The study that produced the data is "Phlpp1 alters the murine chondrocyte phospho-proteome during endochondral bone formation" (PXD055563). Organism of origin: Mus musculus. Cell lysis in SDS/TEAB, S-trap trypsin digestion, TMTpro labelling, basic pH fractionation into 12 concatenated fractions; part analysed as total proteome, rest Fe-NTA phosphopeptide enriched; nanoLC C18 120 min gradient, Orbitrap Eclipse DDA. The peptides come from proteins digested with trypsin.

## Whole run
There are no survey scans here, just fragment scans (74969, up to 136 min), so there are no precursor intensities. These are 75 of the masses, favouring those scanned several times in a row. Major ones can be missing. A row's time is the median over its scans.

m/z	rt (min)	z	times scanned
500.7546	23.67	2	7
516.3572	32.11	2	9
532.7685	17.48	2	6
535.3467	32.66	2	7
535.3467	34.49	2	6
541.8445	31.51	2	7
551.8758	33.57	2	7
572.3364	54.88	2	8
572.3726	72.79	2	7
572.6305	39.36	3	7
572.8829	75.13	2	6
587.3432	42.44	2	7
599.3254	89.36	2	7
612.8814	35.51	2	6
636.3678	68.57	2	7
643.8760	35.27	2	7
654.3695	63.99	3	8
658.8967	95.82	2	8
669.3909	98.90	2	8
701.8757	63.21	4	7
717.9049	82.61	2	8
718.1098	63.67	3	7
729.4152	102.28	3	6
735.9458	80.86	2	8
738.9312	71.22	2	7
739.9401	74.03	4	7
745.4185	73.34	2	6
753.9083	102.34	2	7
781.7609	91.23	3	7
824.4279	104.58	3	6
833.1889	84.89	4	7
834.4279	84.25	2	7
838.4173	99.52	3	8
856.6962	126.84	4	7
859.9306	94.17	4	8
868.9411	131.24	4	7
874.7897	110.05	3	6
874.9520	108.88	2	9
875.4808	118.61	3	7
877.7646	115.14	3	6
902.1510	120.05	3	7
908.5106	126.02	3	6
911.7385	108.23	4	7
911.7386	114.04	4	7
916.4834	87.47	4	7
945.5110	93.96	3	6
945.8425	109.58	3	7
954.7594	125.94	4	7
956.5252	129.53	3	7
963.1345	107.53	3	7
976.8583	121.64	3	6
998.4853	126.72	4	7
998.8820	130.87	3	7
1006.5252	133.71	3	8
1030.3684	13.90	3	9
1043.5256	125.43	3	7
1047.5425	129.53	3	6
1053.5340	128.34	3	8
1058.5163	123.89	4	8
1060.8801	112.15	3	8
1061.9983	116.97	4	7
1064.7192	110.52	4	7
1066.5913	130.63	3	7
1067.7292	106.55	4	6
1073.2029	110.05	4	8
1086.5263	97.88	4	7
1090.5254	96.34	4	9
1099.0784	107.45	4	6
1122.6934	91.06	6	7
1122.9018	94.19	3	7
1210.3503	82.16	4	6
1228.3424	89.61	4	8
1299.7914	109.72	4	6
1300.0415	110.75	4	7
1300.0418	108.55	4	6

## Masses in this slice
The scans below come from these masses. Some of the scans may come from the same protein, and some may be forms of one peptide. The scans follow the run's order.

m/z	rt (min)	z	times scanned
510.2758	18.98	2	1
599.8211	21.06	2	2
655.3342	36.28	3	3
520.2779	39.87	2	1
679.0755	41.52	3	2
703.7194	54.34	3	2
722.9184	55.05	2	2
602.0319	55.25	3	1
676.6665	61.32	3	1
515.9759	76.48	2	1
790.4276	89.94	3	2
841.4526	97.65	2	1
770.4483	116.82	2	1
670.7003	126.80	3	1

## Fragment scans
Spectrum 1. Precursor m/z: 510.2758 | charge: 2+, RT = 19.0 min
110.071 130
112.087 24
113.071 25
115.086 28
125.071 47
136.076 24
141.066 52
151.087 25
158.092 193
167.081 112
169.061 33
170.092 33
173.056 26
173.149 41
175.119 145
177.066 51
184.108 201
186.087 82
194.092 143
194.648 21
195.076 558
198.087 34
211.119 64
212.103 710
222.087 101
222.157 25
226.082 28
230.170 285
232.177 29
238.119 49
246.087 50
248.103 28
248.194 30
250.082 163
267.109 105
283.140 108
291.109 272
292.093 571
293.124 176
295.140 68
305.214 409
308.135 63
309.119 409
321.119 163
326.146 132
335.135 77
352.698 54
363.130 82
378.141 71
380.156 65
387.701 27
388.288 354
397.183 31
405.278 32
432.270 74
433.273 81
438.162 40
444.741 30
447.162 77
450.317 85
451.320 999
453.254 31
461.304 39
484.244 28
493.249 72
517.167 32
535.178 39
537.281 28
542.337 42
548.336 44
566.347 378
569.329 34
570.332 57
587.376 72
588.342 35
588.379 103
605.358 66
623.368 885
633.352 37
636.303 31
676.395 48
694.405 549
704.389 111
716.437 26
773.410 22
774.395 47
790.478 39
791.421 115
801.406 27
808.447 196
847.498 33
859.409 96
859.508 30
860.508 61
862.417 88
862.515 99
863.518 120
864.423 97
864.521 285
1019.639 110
Annotated peaks:
451.320 y1 +K(+304.21)
566.347 y2 +D
623.368 y3 +G
694.405 y4 +A
808.447 y5 +N
453.254 y6^2 +P
212.103 b2 +NP
326.146 b3 +N
397.183 b4 +A
548.336 y2-18
605.358 y3-18
676.395 y4-18
791.421 y5-17
444.741 y6-17^2
194.092 b2-18
195.076 b2-17
308.135 b3-18
309.119 b3-17
380.156 b4-17
184.108 a2
158.092 internal NA-28
173.056 internal GD
186.087 internal NA
283.140 internal PNA
305.214 cleaved tag
Potential peptides:
- NPNAGDK(+304.21) [99%]
Source protein: DnaJ homolog subfamily A member 2 (Dnaja2, Q9QYJ0)

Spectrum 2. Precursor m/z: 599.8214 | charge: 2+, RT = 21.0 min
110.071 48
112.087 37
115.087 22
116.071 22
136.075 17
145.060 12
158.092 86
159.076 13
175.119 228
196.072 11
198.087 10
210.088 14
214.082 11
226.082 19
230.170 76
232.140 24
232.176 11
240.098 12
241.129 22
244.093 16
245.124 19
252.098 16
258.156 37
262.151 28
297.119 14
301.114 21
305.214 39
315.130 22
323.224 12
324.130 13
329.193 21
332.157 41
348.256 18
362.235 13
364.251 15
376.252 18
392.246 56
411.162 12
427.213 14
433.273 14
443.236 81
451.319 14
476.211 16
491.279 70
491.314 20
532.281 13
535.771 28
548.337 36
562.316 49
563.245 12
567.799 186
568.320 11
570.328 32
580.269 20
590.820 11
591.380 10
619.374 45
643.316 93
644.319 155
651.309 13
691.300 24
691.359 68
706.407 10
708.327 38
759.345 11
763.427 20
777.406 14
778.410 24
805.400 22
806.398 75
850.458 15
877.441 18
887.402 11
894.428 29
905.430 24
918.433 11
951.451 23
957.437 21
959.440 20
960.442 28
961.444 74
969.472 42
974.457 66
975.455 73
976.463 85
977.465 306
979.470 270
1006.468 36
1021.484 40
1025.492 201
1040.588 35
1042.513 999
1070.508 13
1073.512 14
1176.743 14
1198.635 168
Annotated peaks:
175.119 y1 +R
262.151 y2 +S
580.269 y6
651.309 y7 +A
708.327 y8 +G
392.246 b1 +(+304.21)-S
491.314 b2 +V
548.337 b3 +G
619.374 b4 +A
706.407 b5 +S
763.427 b6 +G
850.458 b7 +S
158.092 y1-17
245.124 y2-17
332.157 y3-17
476.211 y5-17
563.245 y6-17
691.300 y8-17
364.251 a1
591.380 a4
590.820 precursor-18^2
1198.635 precursor
112.087 imm(R-17)
305.214 cleaved tag
Potential peptides:
- (+304.21)-SVGASGSSSR [90%]
Source protein: Cleavage and polyadenylation specificity factor subunit 7 (Cpsf7, Q8BTV2)

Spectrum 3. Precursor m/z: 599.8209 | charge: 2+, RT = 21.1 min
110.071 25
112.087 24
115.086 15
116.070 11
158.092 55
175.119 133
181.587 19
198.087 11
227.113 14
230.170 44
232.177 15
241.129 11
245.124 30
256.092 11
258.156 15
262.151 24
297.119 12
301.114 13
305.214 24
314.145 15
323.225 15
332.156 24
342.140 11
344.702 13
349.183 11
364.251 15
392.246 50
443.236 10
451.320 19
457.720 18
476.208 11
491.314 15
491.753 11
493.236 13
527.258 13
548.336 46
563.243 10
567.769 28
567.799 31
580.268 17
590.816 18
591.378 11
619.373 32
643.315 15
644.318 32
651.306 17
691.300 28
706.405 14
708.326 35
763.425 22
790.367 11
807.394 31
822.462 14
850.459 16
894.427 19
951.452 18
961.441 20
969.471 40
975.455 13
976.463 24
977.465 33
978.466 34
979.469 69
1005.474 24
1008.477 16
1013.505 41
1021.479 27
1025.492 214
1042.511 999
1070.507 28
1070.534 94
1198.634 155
The same precursor as scan 2 and at about the same time. The peaks in common include that scan's b5, b6, b7, y1, y2, y6, y7 and y8.
Annotated peaks:
175.119 y1 +R
262.151 y2 +S
349.183 y3 +S
493.236 y5 +GS
580.268 y6 +S
651.306 y7 +A
708.326 y8 +G
807.394 y9 +V
392.246 b1 +(+304.21)-S
491.314 b2 +V
548.336 b3 +G
619.373 b4 +A
706.405 b5 +S
763.425 b6 +G
850.459 b7 +S
158.092 y1-17
245.124 y2-17
332.156 y3-17
476.208 y5-17
563.243 y6-17
691.300 y8-17
790.367 y9-17
364.251 a1
591.378 a4
822.462 a7
590.816 precursor-18^2
1198.634 precursor
112.087 imm(R-17)
305.214 cleaved tag
Potential peptides:
- (+304.21)-SVGASGSSSR [99%]
Source protein: Cleavage and polyadenylation specificity factor subunit 7 (Cpsf7, Q8BTV2)

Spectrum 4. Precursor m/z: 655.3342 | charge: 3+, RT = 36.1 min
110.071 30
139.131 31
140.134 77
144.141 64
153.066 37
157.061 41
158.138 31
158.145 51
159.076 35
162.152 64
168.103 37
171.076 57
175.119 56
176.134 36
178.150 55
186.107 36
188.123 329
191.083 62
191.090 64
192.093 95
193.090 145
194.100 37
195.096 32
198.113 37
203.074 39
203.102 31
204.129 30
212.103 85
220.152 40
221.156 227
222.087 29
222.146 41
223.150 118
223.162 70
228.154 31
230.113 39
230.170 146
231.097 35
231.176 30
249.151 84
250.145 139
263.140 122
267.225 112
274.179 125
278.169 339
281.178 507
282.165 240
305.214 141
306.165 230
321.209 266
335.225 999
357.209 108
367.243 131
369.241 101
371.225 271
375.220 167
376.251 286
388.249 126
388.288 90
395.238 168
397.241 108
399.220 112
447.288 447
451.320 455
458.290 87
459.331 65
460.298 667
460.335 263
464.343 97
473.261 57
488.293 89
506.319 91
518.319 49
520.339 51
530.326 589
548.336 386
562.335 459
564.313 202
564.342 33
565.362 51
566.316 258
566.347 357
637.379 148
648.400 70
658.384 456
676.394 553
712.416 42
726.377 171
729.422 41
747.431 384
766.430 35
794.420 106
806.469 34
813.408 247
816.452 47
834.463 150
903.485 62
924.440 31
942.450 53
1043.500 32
Annotated peaks:
451.320 y1 +K(+304.21)
566.347 y2 +D
726.377 y3 +C(+57.02)
813.408 y4 +S
942.450 y5 +E
1043.500 y6 +T
376.251 b1 +(+304.21)-A
447.288 b2 +A
548.336 b3 +T
676.394 b4 +Q
747.431 b5 +A
834.463 b6 +S
924.440 y5-18
530.326 b3-18
658.384 b4-18
729.422 b5-18
816.452 b6-18
903.485 b7-18
520.339 a3
648.400 a4
806.469 a6
305.214 cleaved tag
Potential peptides:
- (+304.21)-AATQASSTESC(+57.02)DK(+304.21) [99%]
Source protein: Lamina-associated polypeptide 2, isoforms alpha/zeta (Tmpo, Q61033)

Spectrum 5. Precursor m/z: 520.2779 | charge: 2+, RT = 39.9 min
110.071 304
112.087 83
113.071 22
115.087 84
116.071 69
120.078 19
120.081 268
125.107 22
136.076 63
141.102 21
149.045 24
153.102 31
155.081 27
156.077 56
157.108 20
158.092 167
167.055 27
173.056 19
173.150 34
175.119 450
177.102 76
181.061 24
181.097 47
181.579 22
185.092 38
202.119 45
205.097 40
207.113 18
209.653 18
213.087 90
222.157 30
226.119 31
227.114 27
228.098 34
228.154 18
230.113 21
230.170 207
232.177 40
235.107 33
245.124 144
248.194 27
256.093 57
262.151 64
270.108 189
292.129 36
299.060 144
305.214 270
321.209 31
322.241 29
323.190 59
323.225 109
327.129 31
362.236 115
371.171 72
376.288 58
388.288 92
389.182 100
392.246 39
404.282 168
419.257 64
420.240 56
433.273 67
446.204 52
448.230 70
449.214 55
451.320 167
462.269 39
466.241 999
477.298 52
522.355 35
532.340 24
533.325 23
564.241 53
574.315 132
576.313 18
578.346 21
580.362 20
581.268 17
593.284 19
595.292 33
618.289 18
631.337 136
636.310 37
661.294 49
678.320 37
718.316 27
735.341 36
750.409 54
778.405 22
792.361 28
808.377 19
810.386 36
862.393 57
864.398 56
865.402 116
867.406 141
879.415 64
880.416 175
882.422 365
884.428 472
Annotated peaks:
175.119 y1 +R
262.151 y2 +S
466.241 y4 +GF
581.268 y5 +D
678.320 y6 +P
362.236 b1 +(+304.21)-G
574.315 b3 +PD
631.337 b4 +G
778.405 b5 +F
157.108 y1-18
158.092 y1-17
245.124 y2-17
448.230 y4-18
449.214 y4-17
564.241 y5-17
661.294 y6-17
750.409 a5
270.108 internal PDG
292.129 internal GFS
112.087 imm(R-17)
120.081 imm(F)
305.214 cleaved tag
Potential peptides:
- (+304.21)-GPDGFSR [98%]
Source protein: Gem-associated protein 7 (Gemin7, Q9CWY4)

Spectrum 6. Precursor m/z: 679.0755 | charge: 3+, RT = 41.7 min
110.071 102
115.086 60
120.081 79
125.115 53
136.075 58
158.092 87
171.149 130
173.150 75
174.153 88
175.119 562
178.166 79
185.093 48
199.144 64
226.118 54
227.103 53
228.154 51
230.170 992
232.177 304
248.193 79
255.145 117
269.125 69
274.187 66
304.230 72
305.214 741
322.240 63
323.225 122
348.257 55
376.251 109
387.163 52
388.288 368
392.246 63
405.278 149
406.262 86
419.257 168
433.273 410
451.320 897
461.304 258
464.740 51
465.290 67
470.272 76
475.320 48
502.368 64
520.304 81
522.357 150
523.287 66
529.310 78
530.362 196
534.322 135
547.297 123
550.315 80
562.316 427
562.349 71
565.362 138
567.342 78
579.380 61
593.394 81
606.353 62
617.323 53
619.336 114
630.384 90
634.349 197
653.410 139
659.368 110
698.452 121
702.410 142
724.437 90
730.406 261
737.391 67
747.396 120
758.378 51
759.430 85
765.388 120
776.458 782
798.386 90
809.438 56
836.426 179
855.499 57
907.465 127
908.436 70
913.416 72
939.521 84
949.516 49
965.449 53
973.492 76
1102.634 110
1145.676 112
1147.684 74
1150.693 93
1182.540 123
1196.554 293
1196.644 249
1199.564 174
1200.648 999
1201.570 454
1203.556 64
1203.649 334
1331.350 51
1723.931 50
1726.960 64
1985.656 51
Annotated peaks:
451.320 y1 +K(+304.21)
565.362 y2 +N
776.458 y4 +PN
653.410 y6^2 +PK(+304.21)
433.273 b1 +(+304.21)-Q
562.316 b2 +E
659.368 b3 +P
730.406 b4 +A
630.384 b6^2 +PK(+304.21)
759.430 y4-17
405.278 a1
534.322 a2
702.410 a4
698.452 internal PAPK(+304.21)
855.499 internal PK(+304.21)PNN
305.214 cleaved tag
Potential peptides:
- (+304.21)-QEPAPK(+304.21)PNNK(+304.21) [99%]
Source protein: Cleavage and polyadenylation specificity factor subunit 7 (Cpsf7, Q8BTV2)

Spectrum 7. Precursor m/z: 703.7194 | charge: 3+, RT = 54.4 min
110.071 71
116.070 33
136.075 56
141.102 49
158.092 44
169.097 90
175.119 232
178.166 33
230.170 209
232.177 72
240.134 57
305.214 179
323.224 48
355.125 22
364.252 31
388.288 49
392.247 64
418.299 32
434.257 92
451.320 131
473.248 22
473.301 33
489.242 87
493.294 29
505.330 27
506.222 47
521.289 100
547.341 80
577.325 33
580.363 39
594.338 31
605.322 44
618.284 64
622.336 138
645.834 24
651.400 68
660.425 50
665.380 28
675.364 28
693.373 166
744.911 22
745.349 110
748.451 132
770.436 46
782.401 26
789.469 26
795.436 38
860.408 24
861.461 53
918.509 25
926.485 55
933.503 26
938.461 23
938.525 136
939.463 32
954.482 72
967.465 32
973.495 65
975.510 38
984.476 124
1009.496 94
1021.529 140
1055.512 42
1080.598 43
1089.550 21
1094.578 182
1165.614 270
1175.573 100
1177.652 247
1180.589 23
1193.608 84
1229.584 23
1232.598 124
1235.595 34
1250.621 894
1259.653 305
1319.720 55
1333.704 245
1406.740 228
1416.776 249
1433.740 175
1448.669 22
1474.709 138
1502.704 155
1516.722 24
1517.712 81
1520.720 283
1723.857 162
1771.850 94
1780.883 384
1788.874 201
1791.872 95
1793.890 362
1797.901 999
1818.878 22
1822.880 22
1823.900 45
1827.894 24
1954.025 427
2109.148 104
Annotated peaks: nothing assigned
Potential peptides: no peptide assigned

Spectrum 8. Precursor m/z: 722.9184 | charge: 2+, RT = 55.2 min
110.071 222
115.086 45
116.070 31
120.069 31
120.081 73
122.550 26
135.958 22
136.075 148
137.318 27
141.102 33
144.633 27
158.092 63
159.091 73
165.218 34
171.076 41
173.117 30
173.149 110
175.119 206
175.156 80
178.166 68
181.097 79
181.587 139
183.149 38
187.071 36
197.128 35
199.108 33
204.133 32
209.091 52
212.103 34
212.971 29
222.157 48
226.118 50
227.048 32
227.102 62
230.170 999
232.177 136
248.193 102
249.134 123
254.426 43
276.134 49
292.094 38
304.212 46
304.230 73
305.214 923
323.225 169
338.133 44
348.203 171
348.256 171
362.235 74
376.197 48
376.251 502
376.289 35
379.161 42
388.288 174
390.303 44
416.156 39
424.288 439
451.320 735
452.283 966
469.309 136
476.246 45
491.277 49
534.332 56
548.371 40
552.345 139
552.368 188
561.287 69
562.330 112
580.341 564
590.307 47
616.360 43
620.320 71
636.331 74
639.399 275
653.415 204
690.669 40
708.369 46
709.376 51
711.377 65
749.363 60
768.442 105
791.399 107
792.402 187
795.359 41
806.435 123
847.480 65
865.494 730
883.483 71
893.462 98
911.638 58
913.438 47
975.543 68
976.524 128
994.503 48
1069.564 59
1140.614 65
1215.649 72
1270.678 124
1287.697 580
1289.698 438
Annotated peaks:
451.320 y1 +K(+304.21)
552.368 y2 +T
639.399 y3 +S
768.442 y4 +E
865.494 y5 +P
452.283 b1 +(+304.21)-F
580.341 b2 +Q
806.435 b4 +PE
893.462 b5 +S
847.480 y5-18
975.543 y6-18
562.330 b2-18
424.288 a1
552.345 a2
120.081 imm(F)
305.214 cleaved tag
Potential peptides:
- (+304.21)-FQPESTK(+304.21) [99%]
Source protein: Glia-derived nexin (Serpine2, Q07235)

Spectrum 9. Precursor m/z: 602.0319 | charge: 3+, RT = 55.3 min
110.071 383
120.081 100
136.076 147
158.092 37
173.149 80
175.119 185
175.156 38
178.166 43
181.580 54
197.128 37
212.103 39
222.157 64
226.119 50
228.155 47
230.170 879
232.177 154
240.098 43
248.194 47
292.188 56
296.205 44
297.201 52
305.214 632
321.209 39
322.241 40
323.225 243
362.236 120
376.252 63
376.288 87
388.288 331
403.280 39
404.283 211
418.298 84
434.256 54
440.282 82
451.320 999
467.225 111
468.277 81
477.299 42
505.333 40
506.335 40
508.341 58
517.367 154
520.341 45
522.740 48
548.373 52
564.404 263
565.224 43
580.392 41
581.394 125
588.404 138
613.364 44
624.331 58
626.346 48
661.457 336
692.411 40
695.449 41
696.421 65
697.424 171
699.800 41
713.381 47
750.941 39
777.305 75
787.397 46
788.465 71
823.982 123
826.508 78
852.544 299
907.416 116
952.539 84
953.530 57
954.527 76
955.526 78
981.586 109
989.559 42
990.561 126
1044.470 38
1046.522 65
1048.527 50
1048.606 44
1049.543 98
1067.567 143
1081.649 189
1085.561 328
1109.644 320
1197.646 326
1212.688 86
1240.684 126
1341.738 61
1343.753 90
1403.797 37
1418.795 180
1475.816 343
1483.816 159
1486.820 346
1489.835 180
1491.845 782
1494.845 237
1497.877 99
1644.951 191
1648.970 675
Annotated peaks:
451.320 y1 +K(+304.21)
564.404 y2 +L
695.449 y3 +M
952.539 y5 +EQ
1067.567 y6 +D
852.544 b2 +(+304.21)-K(+304.21)D
981.586 b3 +E
1109.644 b4 +Q
1240.684 b5 +M
1081.649 a4
1212.688 a5
305.214 cleaved tag
Potential peptides:
- (+304.21)-K(+304.21)DEQMLK(+304.21) [99%]
Source protein: Importin subunit alpha-1 (Kpna2, P52293)

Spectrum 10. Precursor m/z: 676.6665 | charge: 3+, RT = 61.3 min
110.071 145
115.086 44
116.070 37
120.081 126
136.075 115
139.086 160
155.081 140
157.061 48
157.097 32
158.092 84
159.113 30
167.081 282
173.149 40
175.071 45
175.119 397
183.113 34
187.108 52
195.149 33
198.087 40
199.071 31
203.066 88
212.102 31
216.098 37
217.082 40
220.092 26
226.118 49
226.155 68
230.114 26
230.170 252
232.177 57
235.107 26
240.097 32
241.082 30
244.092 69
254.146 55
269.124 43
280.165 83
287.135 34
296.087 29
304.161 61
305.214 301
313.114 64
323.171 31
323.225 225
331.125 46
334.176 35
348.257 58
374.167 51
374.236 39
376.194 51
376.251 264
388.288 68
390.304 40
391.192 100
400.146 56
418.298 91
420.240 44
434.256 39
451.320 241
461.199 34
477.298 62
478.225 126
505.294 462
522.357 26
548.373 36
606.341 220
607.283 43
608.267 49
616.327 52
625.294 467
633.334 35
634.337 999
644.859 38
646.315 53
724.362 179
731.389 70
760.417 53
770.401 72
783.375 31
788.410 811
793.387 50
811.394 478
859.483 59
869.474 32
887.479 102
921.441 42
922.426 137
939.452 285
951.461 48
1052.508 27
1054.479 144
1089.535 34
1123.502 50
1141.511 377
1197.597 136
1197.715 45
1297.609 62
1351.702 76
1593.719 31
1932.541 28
Annotated peaks:
175.119 y1 +R
304.161 y2 +E
391.192 y3 +S
478.225 y4 +S
625.294 y5 +F
724.362 y6 +V
811.394 y7 +S
939.452 y8 +Q
1054.479 y9 +D
1141.511 y10 +S
1297.609 y12 +GV
376.251 b1 +(+304.21)-A
505.294 b2 +E
634.337 b3 +E
731.389 b4 +P
788.410 b5 +G
887.479 b6 +V
1089.535 b8 +SD
158.092 y1-17
287.135 y2-17
374.167 y3-17
461.199 y4-17
607.283 y5-18
608.267 y5-17
793.387 y7-18
921.441 y8-18
922.426 y8-17
1123.502 y10-18
616.327 b3-18
770.401 b5-18
869.474 b6-18
348.257 a1
477.298 a2
606.341 a3
760.417 a5
859.483 a6
155.081 internal PG
157.061 internal SS-18
157.097 internal GV
159.113 internal VS-28
175.071 internal SS
187.108 internal VS
198.087 internal QS-18
199.071 internal SE-18
203.066 internal SD
216.098 internal QS
217.082 internal SE
235.107 internal FS
244.092 internal DQ
313.114 internal SDQ-18
331.125 internal SDQ
334.176 internal SVF
120.081 imm(F)
305.214 cleaved tag
Potential peptides:
- (+304.21)-AEEPGVSDQSVFSSER [99%]
Source protein: Lamina-associated polypeptide 2, isoforms alpha/zeta (Tmpo, Q61033)

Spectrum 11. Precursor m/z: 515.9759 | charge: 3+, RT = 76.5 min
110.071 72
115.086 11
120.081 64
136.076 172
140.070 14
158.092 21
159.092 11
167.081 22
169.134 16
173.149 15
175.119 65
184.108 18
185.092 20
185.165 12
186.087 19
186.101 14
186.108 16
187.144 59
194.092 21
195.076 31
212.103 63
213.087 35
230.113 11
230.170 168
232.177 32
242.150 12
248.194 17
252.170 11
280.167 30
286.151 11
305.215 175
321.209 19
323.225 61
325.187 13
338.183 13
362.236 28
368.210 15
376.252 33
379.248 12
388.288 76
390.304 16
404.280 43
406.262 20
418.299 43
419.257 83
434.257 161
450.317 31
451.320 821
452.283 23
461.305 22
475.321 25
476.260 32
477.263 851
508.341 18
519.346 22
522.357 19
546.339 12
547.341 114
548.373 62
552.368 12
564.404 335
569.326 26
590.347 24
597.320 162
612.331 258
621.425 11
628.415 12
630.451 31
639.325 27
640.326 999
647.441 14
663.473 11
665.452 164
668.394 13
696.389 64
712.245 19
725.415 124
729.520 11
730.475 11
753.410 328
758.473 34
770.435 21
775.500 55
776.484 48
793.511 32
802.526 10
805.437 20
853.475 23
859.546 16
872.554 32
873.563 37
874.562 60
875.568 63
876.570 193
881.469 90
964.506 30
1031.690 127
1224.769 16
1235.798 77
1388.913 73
Annotated peaks:
451.320 y1 +K(+304.21)
564.404 y2 +L
665.452 y3 +T
793.511 y4 +Q
362.236 b1 +(+304.21)-G
477.263 b2 +D
640.326 b3 +Y
753.410 b4 +I
881.469 b5 +Q
647.441 y3-18
775.500 y4-18
776.484 y4-17
964.506 b6-18
612.331 a3
725.415 a4
853.475 a5
212.103 internal QT-18
230.113 internal QT
242.150 internal IQ
136.076 imm(Y)
305.215 cleaved tag
Potential peptides:
- (+304.21)-GDYIQTLK(+304.21) [99%]
Source protein: Protein tweety homolog 2 (Ttyh2, Q3TH73)

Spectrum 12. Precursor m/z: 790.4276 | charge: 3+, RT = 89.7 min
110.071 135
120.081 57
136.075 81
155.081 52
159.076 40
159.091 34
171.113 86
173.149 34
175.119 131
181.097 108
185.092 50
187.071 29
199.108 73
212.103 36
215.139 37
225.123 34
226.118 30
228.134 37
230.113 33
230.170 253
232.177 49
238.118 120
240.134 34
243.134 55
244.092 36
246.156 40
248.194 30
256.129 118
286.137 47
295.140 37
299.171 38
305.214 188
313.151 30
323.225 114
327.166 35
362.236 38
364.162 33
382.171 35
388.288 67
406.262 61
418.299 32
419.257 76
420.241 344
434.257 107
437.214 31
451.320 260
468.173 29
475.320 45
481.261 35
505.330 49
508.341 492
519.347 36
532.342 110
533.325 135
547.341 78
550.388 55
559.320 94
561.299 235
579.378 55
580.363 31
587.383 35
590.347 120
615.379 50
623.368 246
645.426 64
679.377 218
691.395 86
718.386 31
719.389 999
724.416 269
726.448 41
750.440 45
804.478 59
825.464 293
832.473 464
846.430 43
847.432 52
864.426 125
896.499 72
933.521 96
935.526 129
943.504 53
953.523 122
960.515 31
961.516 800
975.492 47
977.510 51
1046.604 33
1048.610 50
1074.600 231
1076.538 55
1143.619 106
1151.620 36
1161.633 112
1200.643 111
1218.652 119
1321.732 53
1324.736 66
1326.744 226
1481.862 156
Annotated peaks:
451.320 y1 +K(+304.21)
508.341 y2 +G
623.368 y3 +D
724.416 y4 +T
825.464 y5 +T
896.499 y6 +A
953.523 y7 +G
1151.620 y9 +PT
420.241 b1 +(+304.21)-D
533.325 b2 +L
590.347 b3 +G
719.389 b4 +E
832.473 b5 +L
961.516 b6 +E
1074.600 b7 +L
1161.633 b8 +S
1218.652 b9 +G
943.504 b6-18
1143.619 b8-18
1200.643 b9-18
505.330 a2
691.395 a4
804.478 a5
933.521 a6
1046.604 a7
155.081 internal GP
159.076 internal TG
171.113 internal LG
181.097 internal PT-18
187.071 internal GE
199.108 internal PT
212.103 internal TGA-18
215.139 internal EL-28
225.123 internal EL-18
230.113 internal TGA
238.118 internal GPT-18
243.134 internal EL
256.129 internal GPT
313.151 internal GPTG
327.166 internal PTGA
305.214 cleaved tag
Potential peptides:
- (+304.21)-DLGELELSGPTGATTDGK(+304.21) [99%]
Source protein: Translation machinery-associated protein 16 (Tma16, Q9CR02)

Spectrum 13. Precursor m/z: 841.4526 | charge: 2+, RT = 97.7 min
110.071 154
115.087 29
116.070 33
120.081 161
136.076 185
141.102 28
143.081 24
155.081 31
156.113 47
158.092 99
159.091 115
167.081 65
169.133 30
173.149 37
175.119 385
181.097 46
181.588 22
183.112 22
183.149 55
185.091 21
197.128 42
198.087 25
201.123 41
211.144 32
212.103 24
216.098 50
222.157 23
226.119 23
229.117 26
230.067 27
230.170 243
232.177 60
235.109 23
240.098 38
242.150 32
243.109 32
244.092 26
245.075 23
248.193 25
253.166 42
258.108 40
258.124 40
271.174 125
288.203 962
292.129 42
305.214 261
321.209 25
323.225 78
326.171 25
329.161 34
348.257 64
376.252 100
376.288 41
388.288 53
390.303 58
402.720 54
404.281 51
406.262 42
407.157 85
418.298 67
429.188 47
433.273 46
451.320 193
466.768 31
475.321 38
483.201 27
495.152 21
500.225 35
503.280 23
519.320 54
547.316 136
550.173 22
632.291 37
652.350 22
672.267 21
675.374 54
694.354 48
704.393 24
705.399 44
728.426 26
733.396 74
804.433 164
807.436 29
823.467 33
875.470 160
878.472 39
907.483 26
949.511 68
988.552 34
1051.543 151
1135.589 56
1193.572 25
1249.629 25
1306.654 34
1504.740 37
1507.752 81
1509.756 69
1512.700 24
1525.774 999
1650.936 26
Annotated peaks:
175.119 y1 +R
288.203 y2 +I
694.354 y5 +YQD
807.436 y6 +I
878.472 y7 +A
949.511 y8 +A
1135.589 y9 +W
1249.629 y10 +N
1306.654 y11 +G
376.252 b1 +(+304.21)-A
433.273 b2 +G
547.316 b3 +N
733.396 b4 +W
804.433 b5 +A
875.470 b6 +A
988.552 b7 +I
158.092 y1-17
271.174 y2-17
348.257 a1
519.320 a3
705.399 a4
329.161 internal WAA
407.157 internal YQD
429.188 internal GNWA
136.076 imm(Y)
159.091 imm(W)
305.214 cleaved tag
Potential peptides:
- (+304.21)-AGNWAAIYQDIR [99%]
Source protein: Tyrosine-protein phosphatase non-receptor type 1 (Ptpn1, P35821)

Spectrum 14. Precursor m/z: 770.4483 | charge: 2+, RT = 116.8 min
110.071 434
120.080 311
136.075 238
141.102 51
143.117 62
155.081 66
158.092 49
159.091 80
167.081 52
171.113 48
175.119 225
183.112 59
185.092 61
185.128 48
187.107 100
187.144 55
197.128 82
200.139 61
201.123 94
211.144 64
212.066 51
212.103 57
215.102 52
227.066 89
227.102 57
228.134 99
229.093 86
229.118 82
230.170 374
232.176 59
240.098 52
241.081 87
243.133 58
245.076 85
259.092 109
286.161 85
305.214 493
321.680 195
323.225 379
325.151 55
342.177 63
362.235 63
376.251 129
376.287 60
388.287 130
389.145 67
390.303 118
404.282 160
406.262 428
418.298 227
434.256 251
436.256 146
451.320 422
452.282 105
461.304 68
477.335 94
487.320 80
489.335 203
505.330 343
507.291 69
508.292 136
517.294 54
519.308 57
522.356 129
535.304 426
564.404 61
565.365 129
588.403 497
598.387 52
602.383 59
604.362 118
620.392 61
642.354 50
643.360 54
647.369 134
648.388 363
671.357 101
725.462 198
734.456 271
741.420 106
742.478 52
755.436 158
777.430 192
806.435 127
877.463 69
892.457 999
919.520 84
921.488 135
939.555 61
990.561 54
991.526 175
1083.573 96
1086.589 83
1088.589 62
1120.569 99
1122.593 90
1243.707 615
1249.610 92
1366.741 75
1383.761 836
Annotated peaks:
175.119 y1 +R
508.292 y4 +YLG
734.456 y6 +LI
1122.593 y9 +SWD
418.298 b1 +(+304.21)-L
505.330 b2 +S
806.435 b4 +WD
919.520 b5 +L
158.092 y1-17
487.320 b2-18
390.303 a1
477.335 a2
136.075 imm(Y)
159.091 imm(W)
305.214 cleaved tag
Potential peptides:
- (+304.21)-LSWDLIYLGR [90%]
Source protein: Inactive glycosyltransferase 25 family member 3 (Cercam, A3KGW5)

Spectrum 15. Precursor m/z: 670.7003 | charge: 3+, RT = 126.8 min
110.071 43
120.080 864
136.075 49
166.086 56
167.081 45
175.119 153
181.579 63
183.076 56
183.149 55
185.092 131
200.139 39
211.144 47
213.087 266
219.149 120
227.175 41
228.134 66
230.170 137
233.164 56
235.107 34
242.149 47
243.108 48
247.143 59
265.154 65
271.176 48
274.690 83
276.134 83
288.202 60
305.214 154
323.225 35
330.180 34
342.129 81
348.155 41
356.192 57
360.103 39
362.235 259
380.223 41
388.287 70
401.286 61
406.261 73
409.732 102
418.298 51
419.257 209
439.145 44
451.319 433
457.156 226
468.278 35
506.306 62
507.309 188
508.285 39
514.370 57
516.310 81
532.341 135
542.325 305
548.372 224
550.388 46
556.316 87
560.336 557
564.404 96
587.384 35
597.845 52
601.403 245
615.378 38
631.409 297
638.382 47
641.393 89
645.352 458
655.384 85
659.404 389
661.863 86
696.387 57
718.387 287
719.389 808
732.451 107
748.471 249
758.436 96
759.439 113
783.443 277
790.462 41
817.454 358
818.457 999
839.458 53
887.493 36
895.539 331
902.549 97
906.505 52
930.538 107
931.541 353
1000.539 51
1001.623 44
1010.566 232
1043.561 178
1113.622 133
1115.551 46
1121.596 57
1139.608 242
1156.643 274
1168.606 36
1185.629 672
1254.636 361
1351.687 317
Annotated peaks:
175.119 y1 +R
288.202 y2 +L
401.286 y3 +I
514.370 y4 +L
601.403 y5 +S
748.471 y6 +F
895.539 y7 +F
1010.566 y8 +D
1139.608 y9 +E
1254.636 y10 +D
1351.687 y11 +P
362.235 b1 +(+304.21)-G
560.336 b3 +PT
659.404 b4 +V
1115.551 b8
271.176 y2-17
1121.596 y9-18
542.325 b3-18
641.393 b4-18
532.341 a3
631.409 a4
342.129 internal PDE
360.103 internal DED
457.156 internal PDED
120.080 imm(F)
305.214 cleaved tag
Potential peptides:
- (+304.21)-GPTVPDEDFFSLILR [99%]
Source protein: G-protein-signaling modulator 2 (Gpsm2, Q8VDU0)

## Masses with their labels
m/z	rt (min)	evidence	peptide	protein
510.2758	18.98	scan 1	NPNAGDK(+304.21)	Dnaja2
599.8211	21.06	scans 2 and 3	(+304.21)-SVGASGSSSR	Cpsf7
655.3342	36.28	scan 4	(+304.21)-AATQASSTESC(+57.02)DK(+304.21)	Tmpo
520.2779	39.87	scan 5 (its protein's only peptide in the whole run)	(+304.21)-GPDGFSR	Gemin7 (rests on one peptide)
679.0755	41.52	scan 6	(+304.21)-QEPAPK(+304.21)PNNK(+304.21)	Cpsf7
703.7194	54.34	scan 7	unlabelled	-
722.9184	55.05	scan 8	(+304.21)-FQPESTK(+304.21)	Serpine2
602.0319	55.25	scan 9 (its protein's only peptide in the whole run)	(+304.21)-K(+304.21)DEQMLK(+304.21)	Kpna2 (rests on one peptide)
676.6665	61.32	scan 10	(+304.21)-AEEPGVSDQSVFSSER	Tmpo
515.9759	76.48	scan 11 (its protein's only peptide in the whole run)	(+304.21)-GDYIQTLK(+304.21)	Ttyh2 (rests on one peptide)
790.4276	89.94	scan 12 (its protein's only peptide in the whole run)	(+304.21)-DLGELELSGPTGATTDGK(+304.21)	Tma16 (rests on one peptide)
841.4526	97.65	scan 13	(+304.21)-AGNWAAIYQDIR	Ptpn1
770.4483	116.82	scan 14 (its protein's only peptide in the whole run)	(+304.21)-LSWDLIYLGR	Cercam (rests on one peptide)
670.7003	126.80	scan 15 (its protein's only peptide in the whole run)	(+304.21)-GPTVPDEDFFSLILR	Gpsm2 (rests on one peptide)

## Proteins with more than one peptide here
- Scans 2, 3 and 6: 2 peptides of Cleavage and polyadenylation specificity factor subunit 7 (Cpsf7, Q8BTV2). These scans cover residues 57-66 and 409-418 of its 471 residues.
- Scans 4 and 10: 2 peptides of Lamina-associated polypeptide 2, isoforms alpha/zeta (Tmpo, Q61033). These scans cover residues 340-355 and 550-562 of its 693 residues.